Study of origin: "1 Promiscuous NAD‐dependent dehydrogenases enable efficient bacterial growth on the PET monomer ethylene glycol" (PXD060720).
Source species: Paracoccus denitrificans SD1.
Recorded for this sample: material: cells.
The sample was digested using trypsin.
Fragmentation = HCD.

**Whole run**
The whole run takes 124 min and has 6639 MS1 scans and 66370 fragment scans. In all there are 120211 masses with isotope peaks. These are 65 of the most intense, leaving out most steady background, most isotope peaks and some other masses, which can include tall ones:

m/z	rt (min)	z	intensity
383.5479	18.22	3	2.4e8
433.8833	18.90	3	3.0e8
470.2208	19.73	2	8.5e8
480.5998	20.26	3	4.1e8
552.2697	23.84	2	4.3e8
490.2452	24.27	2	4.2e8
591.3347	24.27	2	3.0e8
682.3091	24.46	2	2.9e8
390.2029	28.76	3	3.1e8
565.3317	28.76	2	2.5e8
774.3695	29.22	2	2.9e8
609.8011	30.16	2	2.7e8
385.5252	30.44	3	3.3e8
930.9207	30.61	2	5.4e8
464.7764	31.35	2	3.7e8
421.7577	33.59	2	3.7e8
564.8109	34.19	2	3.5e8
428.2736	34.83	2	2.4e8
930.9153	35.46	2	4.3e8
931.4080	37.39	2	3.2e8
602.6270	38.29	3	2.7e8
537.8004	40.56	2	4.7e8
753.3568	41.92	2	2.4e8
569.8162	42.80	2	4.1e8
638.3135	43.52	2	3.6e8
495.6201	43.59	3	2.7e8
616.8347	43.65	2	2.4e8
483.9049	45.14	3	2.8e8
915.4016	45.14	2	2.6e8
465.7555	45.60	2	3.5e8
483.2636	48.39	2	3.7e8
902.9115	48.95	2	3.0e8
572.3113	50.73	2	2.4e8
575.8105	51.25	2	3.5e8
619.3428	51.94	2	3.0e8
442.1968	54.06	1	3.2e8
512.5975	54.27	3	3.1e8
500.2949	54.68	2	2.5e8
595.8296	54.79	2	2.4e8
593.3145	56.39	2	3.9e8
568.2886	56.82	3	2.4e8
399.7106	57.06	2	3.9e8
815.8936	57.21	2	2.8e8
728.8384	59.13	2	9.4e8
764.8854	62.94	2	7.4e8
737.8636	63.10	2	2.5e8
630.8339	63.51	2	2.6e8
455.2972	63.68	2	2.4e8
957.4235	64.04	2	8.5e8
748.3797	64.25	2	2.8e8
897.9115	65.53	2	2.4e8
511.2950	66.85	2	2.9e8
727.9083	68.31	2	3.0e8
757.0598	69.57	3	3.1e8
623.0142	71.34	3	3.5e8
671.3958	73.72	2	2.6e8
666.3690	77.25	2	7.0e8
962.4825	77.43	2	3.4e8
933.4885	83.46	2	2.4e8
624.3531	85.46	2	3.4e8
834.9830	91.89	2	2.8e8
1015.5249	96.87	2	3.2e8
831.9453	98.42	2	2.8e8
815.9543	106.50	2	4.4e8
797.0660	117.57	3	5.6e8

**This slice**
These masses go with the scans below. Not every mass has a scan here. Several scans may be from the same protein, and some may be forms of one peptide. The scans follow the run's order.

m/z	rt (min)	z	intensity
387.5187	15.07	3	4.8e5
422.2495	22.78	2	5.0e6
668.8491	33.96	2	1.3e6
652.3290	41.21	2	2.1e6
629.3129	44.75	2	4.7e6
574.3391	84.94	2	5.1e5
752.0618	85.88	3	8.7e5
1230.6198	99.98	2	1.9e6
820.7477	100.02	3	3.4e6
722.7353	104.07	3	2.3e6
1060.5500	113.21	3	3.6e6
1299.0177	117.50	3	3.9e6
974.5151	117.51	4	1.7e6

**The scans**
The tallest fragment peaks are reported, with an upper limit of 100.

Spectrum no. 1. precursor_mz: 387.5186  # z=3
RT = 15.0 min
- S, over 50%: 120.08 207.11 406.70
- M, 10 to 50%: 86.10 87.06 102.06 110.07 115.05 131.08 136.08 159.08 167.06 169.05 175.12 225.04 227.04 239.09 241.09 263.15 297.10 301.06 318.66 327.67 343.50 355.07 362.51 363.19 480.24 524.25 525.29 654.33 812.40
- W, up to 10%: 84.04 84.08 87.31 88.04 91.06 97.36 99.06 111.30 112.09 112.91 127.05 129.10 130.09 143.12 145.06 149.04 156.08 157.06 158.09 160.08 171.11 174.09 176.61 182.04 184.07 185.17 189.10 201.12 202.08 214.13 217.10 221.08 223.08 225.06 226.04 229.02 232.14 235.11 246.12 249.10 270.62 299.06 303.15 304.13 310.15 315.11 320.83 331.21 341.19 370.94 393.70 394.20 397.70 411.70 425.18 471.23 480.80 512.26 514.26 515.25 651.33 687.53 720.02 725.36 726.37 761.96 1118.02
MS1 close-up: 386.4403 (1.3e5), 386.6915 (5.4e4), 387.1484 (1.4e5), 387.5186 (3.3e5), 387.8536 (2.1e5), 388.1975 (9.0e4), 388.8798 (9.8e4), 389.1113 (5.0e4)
Fragment annotation: y8++ 406.70, immonium F 120.08, int SF-CO 207.11, immonium H 110.07, y5++ 263.15, y5 525.29, y9++ 480.24, a2 87.06, b2 115.05, y7++ 363.19, y1 175.12, y6 654.33, int SA 159.08, y6-H2O++ 318.66, immonium E 102.06, y8 812.40, int SA-CO 131.08, y6++ 327.67, int SF 235.11, y2 232.14, y9-H2O++ 471.23, b3 202.08, int GS 145.06, a3 174.09, int SF-H2O 217.10, y7 725.36, y8-H2O++ 397.70, y3 331.21, int SAEH 425.18, immonium R-NH3 112.09, immonium E-H2O 84.04, b3-H2O 184.07, int GS-H2O 127.05, y1-NH3 158.09, y2-H2O 214.13
Matches:
1. GGSFSAEHGVGR: very high

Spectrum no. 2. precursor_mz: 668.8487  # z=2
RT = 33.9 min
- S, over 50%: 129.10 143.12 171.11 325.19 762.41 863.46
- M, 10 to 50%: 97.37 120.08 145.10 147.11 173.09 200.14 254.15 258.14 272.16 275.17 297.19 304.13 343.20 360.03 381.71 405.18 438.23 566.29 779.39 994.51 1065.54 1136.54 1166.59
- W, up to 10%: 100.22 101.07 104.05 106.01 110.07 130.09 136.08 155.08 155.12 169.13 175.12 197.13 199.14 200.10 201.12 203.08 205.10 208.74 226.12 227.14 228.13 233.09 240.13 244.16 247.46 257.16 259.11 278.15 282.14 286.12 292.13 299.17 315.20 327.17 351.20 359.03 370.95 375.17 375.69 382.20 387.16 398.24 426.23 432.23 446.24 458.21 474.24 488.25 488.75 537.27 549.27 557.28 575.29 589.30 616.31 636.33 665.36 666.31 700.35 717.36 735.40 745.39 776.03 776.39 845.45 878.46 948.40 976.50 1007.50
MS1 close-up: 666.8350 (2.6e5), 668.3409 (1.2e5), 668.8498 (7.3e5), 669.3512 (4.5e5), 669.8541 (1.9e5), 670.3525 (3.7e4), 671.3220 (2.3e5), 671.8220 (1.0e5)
Fragment annotation: y6 762.41, a2 143.12, y1-H2O 129.10, y7 863.46, b4-H2O 325.19, b2 171.11, y8 994.51, b3-H2O 254.15, b3 272.16, y10 1166.59, int TA 173.09, y9 1065.54, int TA-CO 145.10, y1 147.11, y4 566.29, y3 438.23, b4 343.20, int VQ-CO 200.14, y6++ 381.71, int TAMT 405.18, y2 275.17, y2-NH3 258.14, int TAM 304.13, y1-NH3 130.09, immonium Y 136.08, int MT 233.09, y7-H2O 845.45, y8-H2O++ 488.75, immonium M 104.05, int QY 292.13, b6 575.29, int TA-H2O 155.08, int TPVQ 426.23, b6-H2O 557.28, int PV-CO 169.13, y8-H2O 976.50, y5 665.36, y4-NH3 549.27, int PV 197.13, int VQ 228.13, y6-NH3 745.39, a5 446.24, int MT-CO 205.10, int PVQYQ 616.31, b5 474.24, int VT 201.12, immonium Q 101.07, int PVQY 488.25, a3 244.16, y7++ 432.23, int AM 203.08, y2-H2O 257.16, a4 315.20
Matches:
1. AVTAMTPVQYQK: very high

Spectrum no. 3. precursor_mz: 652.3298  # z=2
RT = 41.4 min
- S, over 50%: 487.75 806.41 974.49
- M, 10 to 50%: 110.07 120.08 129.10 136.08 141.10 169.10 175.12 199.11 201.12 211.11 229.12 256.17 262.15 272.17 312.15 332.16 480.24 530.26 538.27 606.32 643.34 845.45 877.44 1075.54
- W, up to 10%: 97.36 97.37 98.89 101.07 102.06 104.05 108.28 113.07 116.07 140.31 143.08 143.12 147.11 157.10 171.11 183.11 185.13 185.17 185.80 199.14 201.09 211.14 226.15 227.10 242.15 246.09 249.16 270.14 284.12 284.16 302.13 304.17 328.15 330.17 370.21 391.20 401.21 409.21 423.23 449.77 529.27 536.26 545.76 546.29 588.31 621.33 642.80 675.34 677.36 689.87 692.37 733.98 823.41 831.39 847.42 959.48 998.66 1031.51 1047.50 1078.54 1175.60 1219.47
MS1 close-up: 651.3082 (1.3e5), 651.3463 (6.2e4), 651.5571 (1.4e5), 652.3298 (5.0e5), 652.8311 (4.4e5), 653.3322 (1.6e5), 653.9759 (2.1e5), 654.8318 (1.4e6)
Fragment annotation: y8 974.49, y8++ 487.75, y6 806.41, y5 643.34, a2 201.12, y2 272.17, b2 229.12, b3-H2O 312.15, y7 877.44, int PA 169.10, y9 1075.54, y4 530.26, y1 175.12, int PA-CO 141.10, y9++ 538.27, immonium Y 136.08, int TP 199.11, int PAY 332.16, b2-H2O 211.11, y3 401.21, b3 330.17, a1 102.06, y9-H2O++ 529.27, int TP-CO 171.11, b4-H2O 409.21, int EP 227.10, int TPA 270.14
Matches:
1. EVTPAYLEEPR: very high
Probably co-isolated: GVVSDPAAPFGGTK, charge 2, m/z 651.84; its peaks: y1 147.11, b2 157.10, b3 256.17, y6 606.32, y7 677.36, y9 845.45

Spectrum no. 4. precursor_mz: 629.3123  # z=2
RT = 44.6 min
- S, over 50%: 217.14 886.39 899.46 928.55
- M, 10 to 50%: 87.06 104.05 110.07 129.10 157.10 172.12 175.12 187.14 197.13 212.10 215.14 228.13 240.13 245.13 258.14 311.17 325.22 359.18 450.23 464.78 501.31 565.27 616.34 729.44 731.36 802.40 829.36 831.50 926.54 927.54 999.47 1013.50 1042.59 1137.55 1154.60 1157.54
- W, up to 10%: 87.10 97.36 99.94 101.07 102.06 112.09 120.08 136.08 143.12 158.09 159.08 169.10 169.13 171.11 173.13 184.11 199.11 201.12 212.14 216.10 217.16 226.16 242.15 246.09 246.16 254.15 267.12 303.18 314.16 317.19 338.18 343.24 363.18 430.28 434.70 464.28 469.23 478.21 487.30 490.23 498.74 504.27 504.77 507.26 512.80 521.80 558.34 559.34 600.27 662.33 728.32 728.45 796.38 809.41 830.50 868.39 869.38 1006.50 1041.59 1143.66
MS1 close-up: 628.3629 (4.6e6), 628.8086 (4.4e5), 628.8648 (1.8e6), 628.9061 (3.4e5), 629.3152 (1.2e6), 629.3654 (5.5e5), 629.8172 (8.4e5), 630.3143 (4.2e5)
Fragment annotation: y9 899.46, a2 217.14, y9++ 450.23, b2 245.13, immonium M 104.05, y1 175.12, immonium N 87.06, y10 1013.50, b3 359.18, y8 802.40, y7 731.36, y5 501.31, y6 616.34, y2 246.16, y4 430.28, y3 317.19, y10++ 507.26, y10-NH3++ 498.74, immonium R-NH3 112.09, y1-NH3 158.09
Matches:
1. MLNPADDALAAR: high
Probably co-isolated: VGTLGTQMMYR, charge 2, m/z 628.81; its peaks: b2 157.10, b3 258.14, y2 338.18, y3 469.23, y4 600.27, y5 728.32, y7 886.39, y8 999.47, y10 1157.54

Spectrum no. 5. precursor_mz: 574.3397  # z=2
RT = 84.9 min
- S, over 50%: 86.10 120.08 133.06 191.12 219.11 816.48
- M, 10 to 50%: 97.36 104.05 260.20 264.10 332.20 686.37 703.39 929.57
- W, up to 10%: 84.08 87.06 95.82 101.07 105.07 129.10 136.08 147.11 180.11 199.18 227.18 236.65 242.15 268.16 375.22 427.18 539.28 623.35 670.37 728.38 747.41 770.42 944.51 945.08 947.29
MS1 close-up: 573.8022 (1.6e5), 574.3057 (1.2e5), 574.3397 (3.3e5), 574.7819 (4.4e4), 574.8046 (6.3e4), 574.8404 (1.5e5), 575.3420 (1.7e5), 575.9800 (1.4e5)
Fragment annotation: immonium L/I 86.10, b2 219.11, a2 191.12, immonium F 120.08, y7 816.48, y8 929.57, y6 703.39, b3 332.20, y2 260.20, y6-NH3 686.37, y1-H2O 129.10, int LL 227.18, int LQ 242.15, y1 147.11, y3 375.22, immonium Q 101.07, immonium K-NH3 84.08, int LL-CO 199.18
Matches:
1. AFLLQSLDLK: very high

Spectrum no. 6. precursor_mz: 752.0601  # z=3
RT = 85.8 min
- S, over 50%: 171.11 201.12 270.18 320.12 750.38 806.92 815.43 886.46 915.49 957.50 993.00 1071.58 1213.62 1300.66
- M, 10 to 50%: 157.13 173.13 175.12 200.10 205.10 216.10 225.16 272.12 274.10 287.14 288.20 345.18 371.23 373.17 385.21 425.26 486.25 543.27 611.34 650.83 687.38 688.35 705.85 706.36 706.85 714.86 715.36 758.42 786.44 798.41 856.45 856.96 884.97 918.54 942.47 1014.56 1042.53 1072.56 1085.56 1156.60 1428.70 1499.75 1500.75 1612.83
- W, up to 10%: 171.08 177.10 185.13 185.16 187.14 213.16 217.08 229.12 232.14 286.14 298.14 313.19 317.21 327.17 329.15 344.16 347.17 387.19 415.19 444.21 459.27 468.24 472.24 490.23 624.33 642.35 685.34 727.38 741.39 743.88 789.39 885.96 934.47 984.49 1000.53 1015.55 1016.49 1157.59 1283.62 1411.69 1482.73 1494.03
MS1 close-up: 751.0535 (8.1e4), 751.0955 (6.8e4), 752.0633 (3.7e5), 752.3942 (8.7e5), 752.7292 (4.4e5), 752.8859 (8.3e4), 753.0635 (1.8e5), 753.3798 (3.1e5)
Fragment annotation: b2 171.11, y12 1300.66, y8 957.50, y6 815.43, y7 886.46, b3 270.18, y15++ 806.92, y14++ 750.38, y11 1213.62, y19++ 993.00, int VT 201.12, y14 isotope 1500.75, y13 1428.70, y9 1085.56, y14 1499.75, y1 175.12, y4 611.34, y13-NH3++ 706.36, int VTDG 373.17, int DGV 272.12, y17++ 884.97, y3 425.26, int TDG 274.10, y18++ 942.47, y2 288.20, y12++ 650.83, b5 486.25, b6 543.27, y10 1156.60, b4 371.23, int QS 216.10, y16++ isotope 856.96, y6-NH3 798.41, int VT-CO 173.13, y15 1612.83, int AQ 200.10, y20++ 1042.53, int GF 205.10, y5 758.42, int AQS 287.14, y16++ 856.45, int DGVI 385.21, y13++ 714.86, y13-H2O++ 705.85, int IA-CO 157.13, int AAGF 347.17, int IAQ 313.19, int IA 185.13, b5-H2O 468.24, int LV-CO 185.16, y19-NH3++ 984.49, y12-NH3 1283.62, int AQSG 344.16, int LV 213.16, int GF-CO 177.10, int TD 217.08, b7 642.35, y13-NH3 1411.69, y14-NH3 1482.73, b7-H2O 624.33, y5-NH3 741.39
Matches:
1. GLVTDGVIAQSGAQAAGFWHLR: very high

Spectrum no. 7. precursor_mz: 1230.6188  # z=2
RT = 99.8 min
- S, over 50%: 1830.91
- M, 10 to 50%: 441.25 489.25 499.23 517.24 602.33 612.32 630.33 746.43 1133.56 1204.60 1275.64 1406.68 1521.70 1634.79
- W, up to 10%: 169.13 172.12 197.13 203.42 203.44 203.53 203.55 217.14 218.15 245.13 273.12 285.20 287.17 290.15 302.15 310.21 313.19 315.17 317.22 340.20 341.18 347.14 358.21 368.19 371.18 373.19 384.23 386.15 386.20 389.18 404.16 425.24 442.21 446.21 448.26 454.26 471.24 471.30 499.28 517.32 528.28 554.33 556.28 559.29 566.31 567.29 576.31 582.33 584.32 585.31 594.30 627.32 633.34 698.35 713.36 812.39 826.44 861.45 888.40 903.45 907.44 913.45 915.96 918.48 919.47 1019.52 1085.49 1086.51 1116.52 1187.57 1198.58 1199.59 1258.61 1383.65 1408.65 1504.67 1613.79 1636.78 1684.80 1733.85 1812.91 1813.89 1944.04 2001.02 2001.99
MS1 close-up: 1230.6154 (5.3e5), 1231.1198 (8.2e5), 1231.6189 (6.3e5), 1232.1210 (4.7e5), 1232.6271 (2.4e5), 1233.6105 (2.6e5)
Fragment annotation: y18 1830.91, b6 517.24, a7 602.33, y12 1204.60, b6-H2O 499.23, y7 746.43, b7 630.33, y14 1406.68, y15 1521.70, y13 1275.64, b7-H2O 612.32, a6 489.25, y11 1133.56, y16 1634.79, y9 918.48, int PVLD 425.24, y6 633.34, y18-NH3 1813.89, y18++ 915.96, y10 1019.52, a2 217.14, b2 245.13, int PVLDMA 627.32, b4 373.19, int PV-CO 169.13, b9 826.44, y4 448.26, y2 218.15, int PV 197.13, y18-H2O 1812.91, int GSGI 315.17, int NTG 273.12, int PVLDM 556.28, y8 861.45, int IPV 310.21, y3 317.22, y5-NH3 559.29, int MVA 302.15, y20 2001.02, y17 1733.85, y15-NH3 1504.67, y18-NH3++ 907.44, y12-NH3 1187.57, y13-NH3 1258.61, b5-H2O 442.21, y5 576.31, y11-NH3 1116.52
Matches:
1. MIAGSGIPVLDMAANTGDLGQMVAK: very high

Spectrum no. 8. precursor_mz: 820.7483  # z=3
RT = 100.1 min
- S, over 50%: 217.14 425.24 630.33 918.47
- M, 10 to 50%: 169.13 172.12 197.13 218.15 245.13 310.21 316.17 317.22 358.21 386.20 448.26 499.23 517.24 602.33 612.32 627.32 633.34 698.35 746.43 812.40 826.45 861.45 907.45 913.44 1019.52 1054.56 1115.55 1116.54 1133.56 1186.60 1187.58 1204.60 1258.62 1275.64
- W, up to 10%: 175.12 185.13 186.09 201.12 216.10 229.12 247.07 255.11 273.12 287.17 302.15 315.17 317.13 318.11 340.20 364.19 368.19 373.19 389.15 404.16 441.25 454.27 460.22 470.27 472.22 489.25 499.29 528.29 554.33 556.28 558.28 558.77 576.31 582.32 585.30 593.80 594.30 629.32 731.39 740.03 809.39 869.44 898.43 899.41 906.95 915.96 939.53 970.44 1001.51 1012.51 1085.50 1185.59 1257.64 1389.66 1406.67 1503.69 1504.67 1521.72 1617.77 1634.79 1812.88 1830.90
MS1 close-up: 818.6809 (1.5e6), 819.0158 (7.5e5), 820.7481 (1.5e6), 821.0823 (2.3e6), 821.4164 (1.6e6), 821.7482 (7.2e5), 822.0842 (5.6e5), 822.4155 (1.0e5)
The same neutral mass as scan 7, at another charge and at about the same time. Recurring here: scan 7's y11, y12, y13, y14, y15, y16, y18 and y18++.
Fragment annotation: a2 217.14, y9 918.47, int PVLD 425.24, b7 630.33, y11 1133.56, b2 245.13, y6 633.34, y10 1019.52, b11 1054.56, b6 517.24, y12 1204.60, y7 746.43, y2 218.15, b7-H2O 612.32, a7 602.33, y18-NH3++ 907.45, int PVLDMA 627.32, y13 1275.64, y4 448.26, int PV 197.13, y12-NH3 1187.58, y11-NH3 1116.54, int PV-CO 169.13, b6-H2O 499.23, y8 861.45, b9 826.45, b3 316.17, y3 317.22, int IPV 310.21, y12-H2O 1186.60, y11-H2O 1115.55, y13-NH3 1258.62, int PVLDM 556.28, y18-H2O++ 906.95, a6 489.25, int NTG-H2O 255.11, int NTG 273.12, y15-NH3 1504.67, y15 1521.72, y18++ 915.96, y11-NH3++ 558.77, int LD 229.12, int NT 216.10, y18 1830.90, y13-H2O 1257.64, int DMA 318.11, b4 373.19, y14-NH3 1389.66, y13-H2O++ 629.32, y10-H2O 1001.51, y18-H2O 1812.88, y11-H2O++ 558.28, int AN 186.09, y5 576.31, y16-NH3++ 809.39, int GSGI 315.17, int IA 185.13, b12 1185.59, b10 939.53, y14 1406.67, int GQM 317.13, int DMAA 389.15, y16-NH3 1617.77, y16 1634.79, b5 460.22, y12-H2O++ 593.80, int DM 247.07, y15-H2O 1503.69, y2-NH3 201.12, int MVA 302.15
Matches:
1. MIAGSGIPVLDMAANTGDLGQMVAK: very high

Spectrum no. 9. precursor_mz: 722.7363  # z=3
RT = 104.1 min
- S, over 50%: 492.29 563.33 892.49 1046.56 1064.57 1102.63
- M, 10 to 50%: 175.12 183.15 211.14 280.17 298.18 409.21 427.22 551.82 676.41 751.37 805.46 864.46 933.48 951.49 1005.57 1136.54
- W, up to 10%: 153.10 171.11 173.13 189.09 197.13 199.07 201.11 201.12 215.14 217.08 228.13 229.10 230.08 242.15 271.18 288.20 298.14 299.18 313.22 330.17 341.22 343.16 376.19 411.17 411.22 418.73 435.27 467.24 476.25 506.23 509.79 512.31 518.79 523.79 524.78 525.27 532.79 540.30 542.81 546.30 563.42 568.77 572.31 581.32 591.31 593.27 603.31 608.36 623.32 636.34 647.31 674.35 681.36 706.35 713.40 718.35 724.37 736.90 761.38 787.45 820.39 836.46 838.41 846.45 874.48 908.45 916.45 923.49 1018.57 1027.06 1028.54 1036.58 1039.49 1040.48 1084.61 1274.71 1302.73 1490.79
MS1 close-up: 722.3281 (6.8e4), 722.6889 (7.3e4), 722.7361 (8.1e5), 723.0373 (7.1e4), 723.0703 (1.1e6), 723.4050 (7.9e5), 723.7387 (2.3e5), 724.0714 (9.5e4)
Fragment annotation: y8 892.49, y5 563.33, y10 1102.63, b11 1064.57, b11-H2O 1046.56, y4 492.29, y6 676.41, b10-H2O 933.48, int LP-CO 183.15, b10 951.49, y7 805.46, y10++ 551.82, y9 1005.57, int LP 211.14, b9 864.46, b8 751.37, y1 175.12, int SLP-H2O 280.17, int SLP 298.18, int PLSE 427.22, b2 171.11, b10-H2O++ 467.24, y10-H2O++ 542.81, int SE 217.08, a11 1036.58, y3 435.27, b12++ 581.32, b3 242.15, y8-H2O 874.48, b11-H2O++ 523.79, b7 636.34, b12-H2O++ 572.31, b15 1490.79, int PLSEI 540.30, y2 288.20, y2-NH3 271.18, int IS 201.12, a10 923.49, a4 313.22, int GAV 228.13, b13 1274.71, y10-H2O 1084.61, y12 1302.73, a9 836.46, y11++ 608.36, b9-H2O 846.45, b10++ 476.25, int LSE 330.17, y20++ 1027.06, b4 341.22, b15-H2O++ 736.90, y5-NH3 546.30, y7-H2O 787.45, int ASHD 411.17, b8++ 376.19, int IS-CO 173.13, b2-H2O 153.10, int SE-CO 189.09, b11++ 532.79, int SE-H2O 199.07
Matches:
1. IGAVASHDISLPLSEIAGFIR: very high
Probably co-isolated: DGGLYLPEAIPMFSADEIAR, charge 3, m/z 722.36; its peaks: b3 230.08, b4 343.16, b5 506.23, y5 603.31, y6 674.35, y7 761.38, y8 908.45, y9 1039.49, y10 1136.54

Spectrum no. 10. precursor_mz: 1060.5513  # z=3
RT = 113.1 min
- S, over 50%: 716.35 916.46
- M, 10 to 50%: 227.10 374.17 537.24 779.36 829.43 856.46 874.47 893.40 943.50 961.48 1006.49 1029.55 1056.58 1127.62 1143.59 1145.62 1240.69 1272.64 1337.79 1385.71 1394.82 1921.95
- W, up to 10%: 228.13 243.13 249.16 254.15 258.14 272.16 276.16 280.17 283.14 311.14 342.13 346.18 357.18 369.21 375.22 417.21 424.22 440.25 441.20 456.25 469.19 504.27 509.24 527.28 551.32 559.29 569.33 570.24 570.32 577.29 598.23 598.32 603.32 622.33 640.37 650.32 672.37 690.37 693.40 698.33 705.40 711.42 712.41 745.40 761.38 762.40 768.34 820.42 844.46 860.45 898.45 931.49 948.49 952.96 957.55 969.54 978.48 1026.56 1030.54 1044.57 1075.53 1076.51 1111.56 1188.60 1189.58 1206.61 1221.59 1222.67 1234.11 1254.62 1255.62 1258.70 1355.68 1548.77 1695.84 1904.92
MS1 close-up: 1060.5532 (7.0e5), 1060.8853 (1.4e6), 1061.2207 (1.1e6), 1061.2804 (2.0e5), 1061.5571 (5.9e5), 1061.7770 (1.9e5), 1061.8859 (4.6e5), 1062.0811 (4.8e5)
Fragment annotation: y6 716.35, y8 916.46, y7 829.43, y11 1272.64, y10 1143.59, b12-H2O 1127.62, int PEF 374.17, y16 1921.95, b13-H2O 1240.69, int PE 227.10, y12 1385.71, int PEFY 537.24, int PEFYIE 779.36, y9 1029.55, b9-H2O 856.46, b9 874.47, b12 1145.62, y16++ 961.48, b6 569.33, b11 1044.57, b10 931.49, y4 504.27, int PDEVE 570.24, y13 1548.77, int PDE 342.13, int PEFYI 650.32, y2 276.16, int PDEV 441.20, y3 375.22, b6-H2O 551.32, b7 640.37, b3 272.16, y11-NH3 1255.62, b13 1258.70, y6-H2O 698.33, y11-H2O 1254.62, y16-NH3 1904.92, b4 369.21, y24++ 1355.68, int PTVAA 440.25, int IEN 357.18, y2-H2O 258.14, b3-H2O 254.15, b11-H2O 1026.56, y14 1695.84, y8-H2O 898.45, int FY 311.14, int NI 228.13, y16-NH3++ 952.96, b8-H2O 693.40, int FY-CO 283.14, int IE 243.13, int FYI 424.22, int PTVAAY 603.32
Matches:
1. AISPTVAAYGLTIPEFYIENISLPDEVEK: very high

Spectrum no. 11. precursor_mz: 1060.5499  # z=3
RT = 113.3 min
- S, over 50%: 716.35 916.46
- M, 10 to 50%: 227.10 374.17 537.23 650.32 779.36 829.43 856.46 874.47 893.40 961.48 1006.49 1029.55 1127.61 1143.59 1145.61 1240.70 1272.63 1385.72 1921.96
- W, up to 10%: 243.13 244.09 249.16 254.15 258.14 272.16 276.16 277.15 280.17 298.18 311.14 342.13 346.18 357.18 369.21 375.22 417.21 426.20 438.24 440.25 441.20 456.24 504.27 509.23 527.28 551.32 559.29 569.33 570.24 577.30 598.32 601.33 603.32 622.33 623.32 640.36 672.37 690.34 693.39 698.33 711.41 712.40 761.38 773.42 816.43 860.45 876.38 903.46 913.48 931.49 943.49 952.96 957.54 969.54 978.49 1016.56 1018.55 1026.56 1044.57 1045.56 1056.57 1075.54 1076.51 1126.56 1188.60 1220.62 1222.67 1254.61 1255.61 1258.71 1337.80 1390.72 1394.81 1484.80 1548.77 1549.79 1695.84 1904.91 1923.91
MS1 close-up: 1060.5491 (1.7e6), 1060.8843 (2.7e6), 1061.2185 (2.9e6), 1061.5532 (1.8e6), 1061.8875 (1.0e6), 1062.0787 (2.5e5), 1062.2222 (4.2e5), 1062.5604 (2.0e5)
Same precursor as scan 10 and at about the same time. The peaks in common include scan 10's y9, y10, y11, y12, y13, y14, y16 and y16++.
Fragment annotation: y6 716.35, y8 916.46, y11 1272.63, y7 829.43, int PEF 374.17, y10 1143.59, y16 1921.96, b13-H2O 1240.70, b12-H2O 1127.61, int PE 227.10, int PEFY 537.23, y9 1029.55, y12 1385.72, b12 1145.61, b9 874.47, int PEFYIE 779.36, b9-H2O 856.46, int PEFYI 650.32, y16++ 961.48, int PDE 342.13, b11 1044.57, b8 711.41, b6 569.33, b7 640.36, b13 1258.71, y4 504.27, y13 1548.77, y3 375.22, int PDEVE 570.24, y2 276.16, b10 931.49, b3 272.16, y11-NH3 1255.61, b6-H2O 551.32, int PDEV 441.20, y16-NH3 1904.91, int IEN 357.18, b3-H2O 254.15, y14 1695.84, b4 369.21, b8-H2O 693.39, y2-H2O 258.14, int YI-CO 249.16, int EN 244.09, int PTVAA 440.25, y11-H2O 1254.61, int FY 311.14, int ISP-H2O 280.17, y16-NH3++ 952.96, b11-H2O 1026.56, int YI 277.15, int IE 243.13, int PTVAAY 603.32, b10-H2O 913.48, y10-NH3 1126.56, b15 1484.80, int ISP 298.18
Matches:
1. AISPTVAAYGLTIPEFYIENISLPDEVEK: very high

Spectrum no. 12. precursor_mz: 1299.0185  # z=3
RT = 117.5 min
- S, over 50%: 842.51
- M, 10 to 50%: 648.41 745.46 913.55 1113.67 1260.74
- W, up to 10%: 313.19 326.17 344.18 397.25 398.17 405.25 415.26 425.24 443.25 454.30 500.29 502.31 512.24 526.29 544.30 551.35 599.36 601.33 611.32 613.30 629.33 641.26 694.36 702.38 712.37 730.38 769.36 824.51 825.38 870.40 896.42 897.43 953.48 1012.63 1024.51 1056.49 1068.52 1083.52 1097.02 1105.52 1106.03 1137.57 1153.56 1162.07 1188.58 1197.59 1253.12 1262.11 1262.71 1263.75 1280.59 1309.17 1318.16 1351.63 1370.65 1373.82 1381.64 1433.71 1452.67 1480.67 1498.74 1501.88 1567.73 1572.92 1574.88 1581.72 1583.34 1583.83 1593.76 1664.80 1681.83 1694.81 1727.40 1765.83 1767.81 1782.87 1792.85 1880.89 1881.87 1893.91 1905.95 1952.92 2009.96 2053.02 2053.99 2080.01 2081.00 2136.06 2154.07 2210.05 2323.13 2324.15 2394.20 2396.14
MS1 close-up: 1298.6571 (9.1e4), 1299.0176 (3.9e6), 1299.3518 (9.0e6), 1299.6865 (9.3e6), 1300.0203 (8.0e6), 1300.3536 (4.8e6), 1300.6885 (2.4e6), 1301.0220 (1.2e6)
Fragment annotation: y8 842.51, y9 913.55, y6 648.41, y12 1260.74, y7 745.46, y11 1113.67, y10 1012.63, y5 551.35, b6 730.38, b4 443.25, b6-H2O 712.37, b3 344.18, y13 1373.82, b3-H2O 326.17, b5 629.33, y30++ isotope 1583.83, y14 1501.88, int PPPPPL 599.36, b5-H2O 611.32, int PPPL 405.25, b24++ 1318.16, b4-H2O 425.24, y15 1572.92, a4 415.26, a5 601.33, b20++ isotope 1106.03, b19 2081.00, int PGQD 398.17, b21-NH3++ 1153.56, y4 454.30, int LAQ 313.19, b22++ 1197.59, y30++ 1583.34, a19 2053.02, b20++ 1105.52, b24-H2O++ 1309.17, b26-NH3++ 1433.71, int TLVW 500.29, int PPPPL 502.31, b20 2210.05, b12 1370.65, a6 702.38, b18 2009.96, b21++ 1162.07, b21 2323.13, b13 1498.74, b22-H2O++ 1188.58, int PADEV 512.24
Matches:
1. ETLVWTPGQDGWKPADEVAELAQLFTVAPPPPPLPK: very high

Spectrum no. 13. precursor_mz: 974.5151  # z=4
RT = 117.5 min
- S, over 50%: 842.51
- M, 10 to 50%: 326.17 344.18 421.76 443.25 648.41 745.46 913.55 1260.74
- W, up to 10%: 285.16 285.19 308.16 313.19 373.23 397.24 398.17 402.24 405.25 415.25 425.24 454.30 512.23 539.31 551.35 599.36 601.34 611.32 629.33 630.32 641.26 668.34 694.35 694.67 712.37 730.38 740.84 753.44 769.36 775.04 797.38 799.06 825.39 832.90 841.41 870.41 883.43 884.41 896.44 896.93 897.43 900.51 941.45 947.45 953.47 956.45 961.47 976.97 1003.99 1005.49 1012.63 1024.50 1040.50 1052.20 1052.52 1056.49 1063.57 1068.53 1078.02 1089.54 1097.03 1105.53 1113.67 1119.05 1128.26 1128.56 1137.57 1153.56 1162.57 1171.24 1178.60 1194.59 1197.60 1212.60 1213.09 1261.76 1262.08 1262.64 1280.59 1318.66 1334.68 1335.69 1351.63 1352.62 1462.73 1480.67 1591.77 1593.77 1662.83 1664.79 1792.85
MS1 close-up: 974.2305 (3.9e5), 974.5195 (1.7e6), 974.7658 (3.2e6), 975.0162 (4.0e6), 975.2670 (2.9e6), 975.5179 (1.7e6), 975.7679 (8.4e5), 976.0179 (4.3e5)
The same neutral mass as scan 12, in a different charge state and at about the same time. Shared peaks include that scan's y5, y6, y7, y8, y9, y10, y11 and y12.
Fragment annotation: y8 842.51, y9 913.55, y6 648.41, y7 745.46, y8++ 421.76, b3-H2O 326.17, b3 344.18, b4 443.25, y12 1260.74, y11 1113.67, b6 730.38, b4-H2O 425.24, b6-H2O 712.37, y5 551.35, y10 1012.63, b5-H2O 611.32, b5 629.33, int LAQ 313.19, b20++ 1105.53, y7++ 373.23, a4 415.25, int PPPL 405.25, int PGQD 398.17, int PPPPPL 599.36, a5 601.34, int PGQDGW 641.26, b18++ 1005.49, int PADEV 512.23, b21-NH3++ 1153.56, b12-H2O 1352.62, y4 454.30
Matches:
1. ETLVWTPGQDGWKPADEVAELAQLFTVAPPPPPLPK: high

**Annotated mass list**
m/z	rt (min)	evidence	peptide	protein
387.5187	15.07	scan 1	GGSFSAEHGVGR	FAD linked oxidase domain protein (A1BA32)
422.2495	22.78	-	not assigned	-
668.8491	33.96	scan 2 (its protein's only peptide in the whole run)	AVTAMTPVQYQK	Transcriptional regulator, AraC family (A1B7B0) (rests on one peptide)
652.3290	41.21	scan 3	EVTPAYLEEPR	FAD linked oxidase domain protein (A1BA32)
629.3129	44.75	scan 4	MLNPADDALAAR	FAD linked oxidase domain protein (A1BA32)
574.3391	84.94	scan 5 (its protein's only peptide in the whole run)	AFLLQSLDLK	Alpha/beta hydrolase fold protein (A1B0I5) (rests on one peptide)
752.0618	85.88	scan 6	GLVTDGVIAQSGAQAAGFWHLR	FAD linked oxidase domain protein (A1BA32)
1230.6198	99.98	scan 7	MIAGSGIPVLDMAANTGDLGQMVAK	Antifreeze protein, type I (A1B688)
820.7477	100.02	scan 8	MIAGSGIPVLDMAANTGDLGQMVAK	Antifreeze protein, type I (A1B688)
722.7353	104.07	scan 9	IGAVASHDISLPLSEIAGFIR	FAD linked oxidase domain protein (A1BA32)
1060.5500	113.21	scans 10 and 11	AISPTVAAYGLTIPEFYIENISLPDEVEK	Antifreeze protein, type I (A1B688)
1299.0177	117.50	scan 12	ETLVWTPGQDGWKPADEVAELAQLFTVAPPPPPLPK	Antifreeze protein, type I (A1B688)
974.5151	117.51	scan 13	ETLVWTPGQDGWKPADEVAELAQLFTVAPPPPPLPK	Antifreeze protein, type I (A1B688)

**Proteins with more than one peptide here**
- Scans 1, 3, 4, 6 and 9: 5 peptides of FAD linked oxidase domain protein (Pden_4312, A1BA32). These scans cover residues 1-12, 20-30, 305-326, 336-356 and 414-425 of its 466 residues.
- Scans 7, 8, 10, 11, 12 and 13: 3 peptides of Antifreeze protein, type I (Pden_2948, A1B688). These scans cover residues 173-226 and 339-374 of its 376 residues.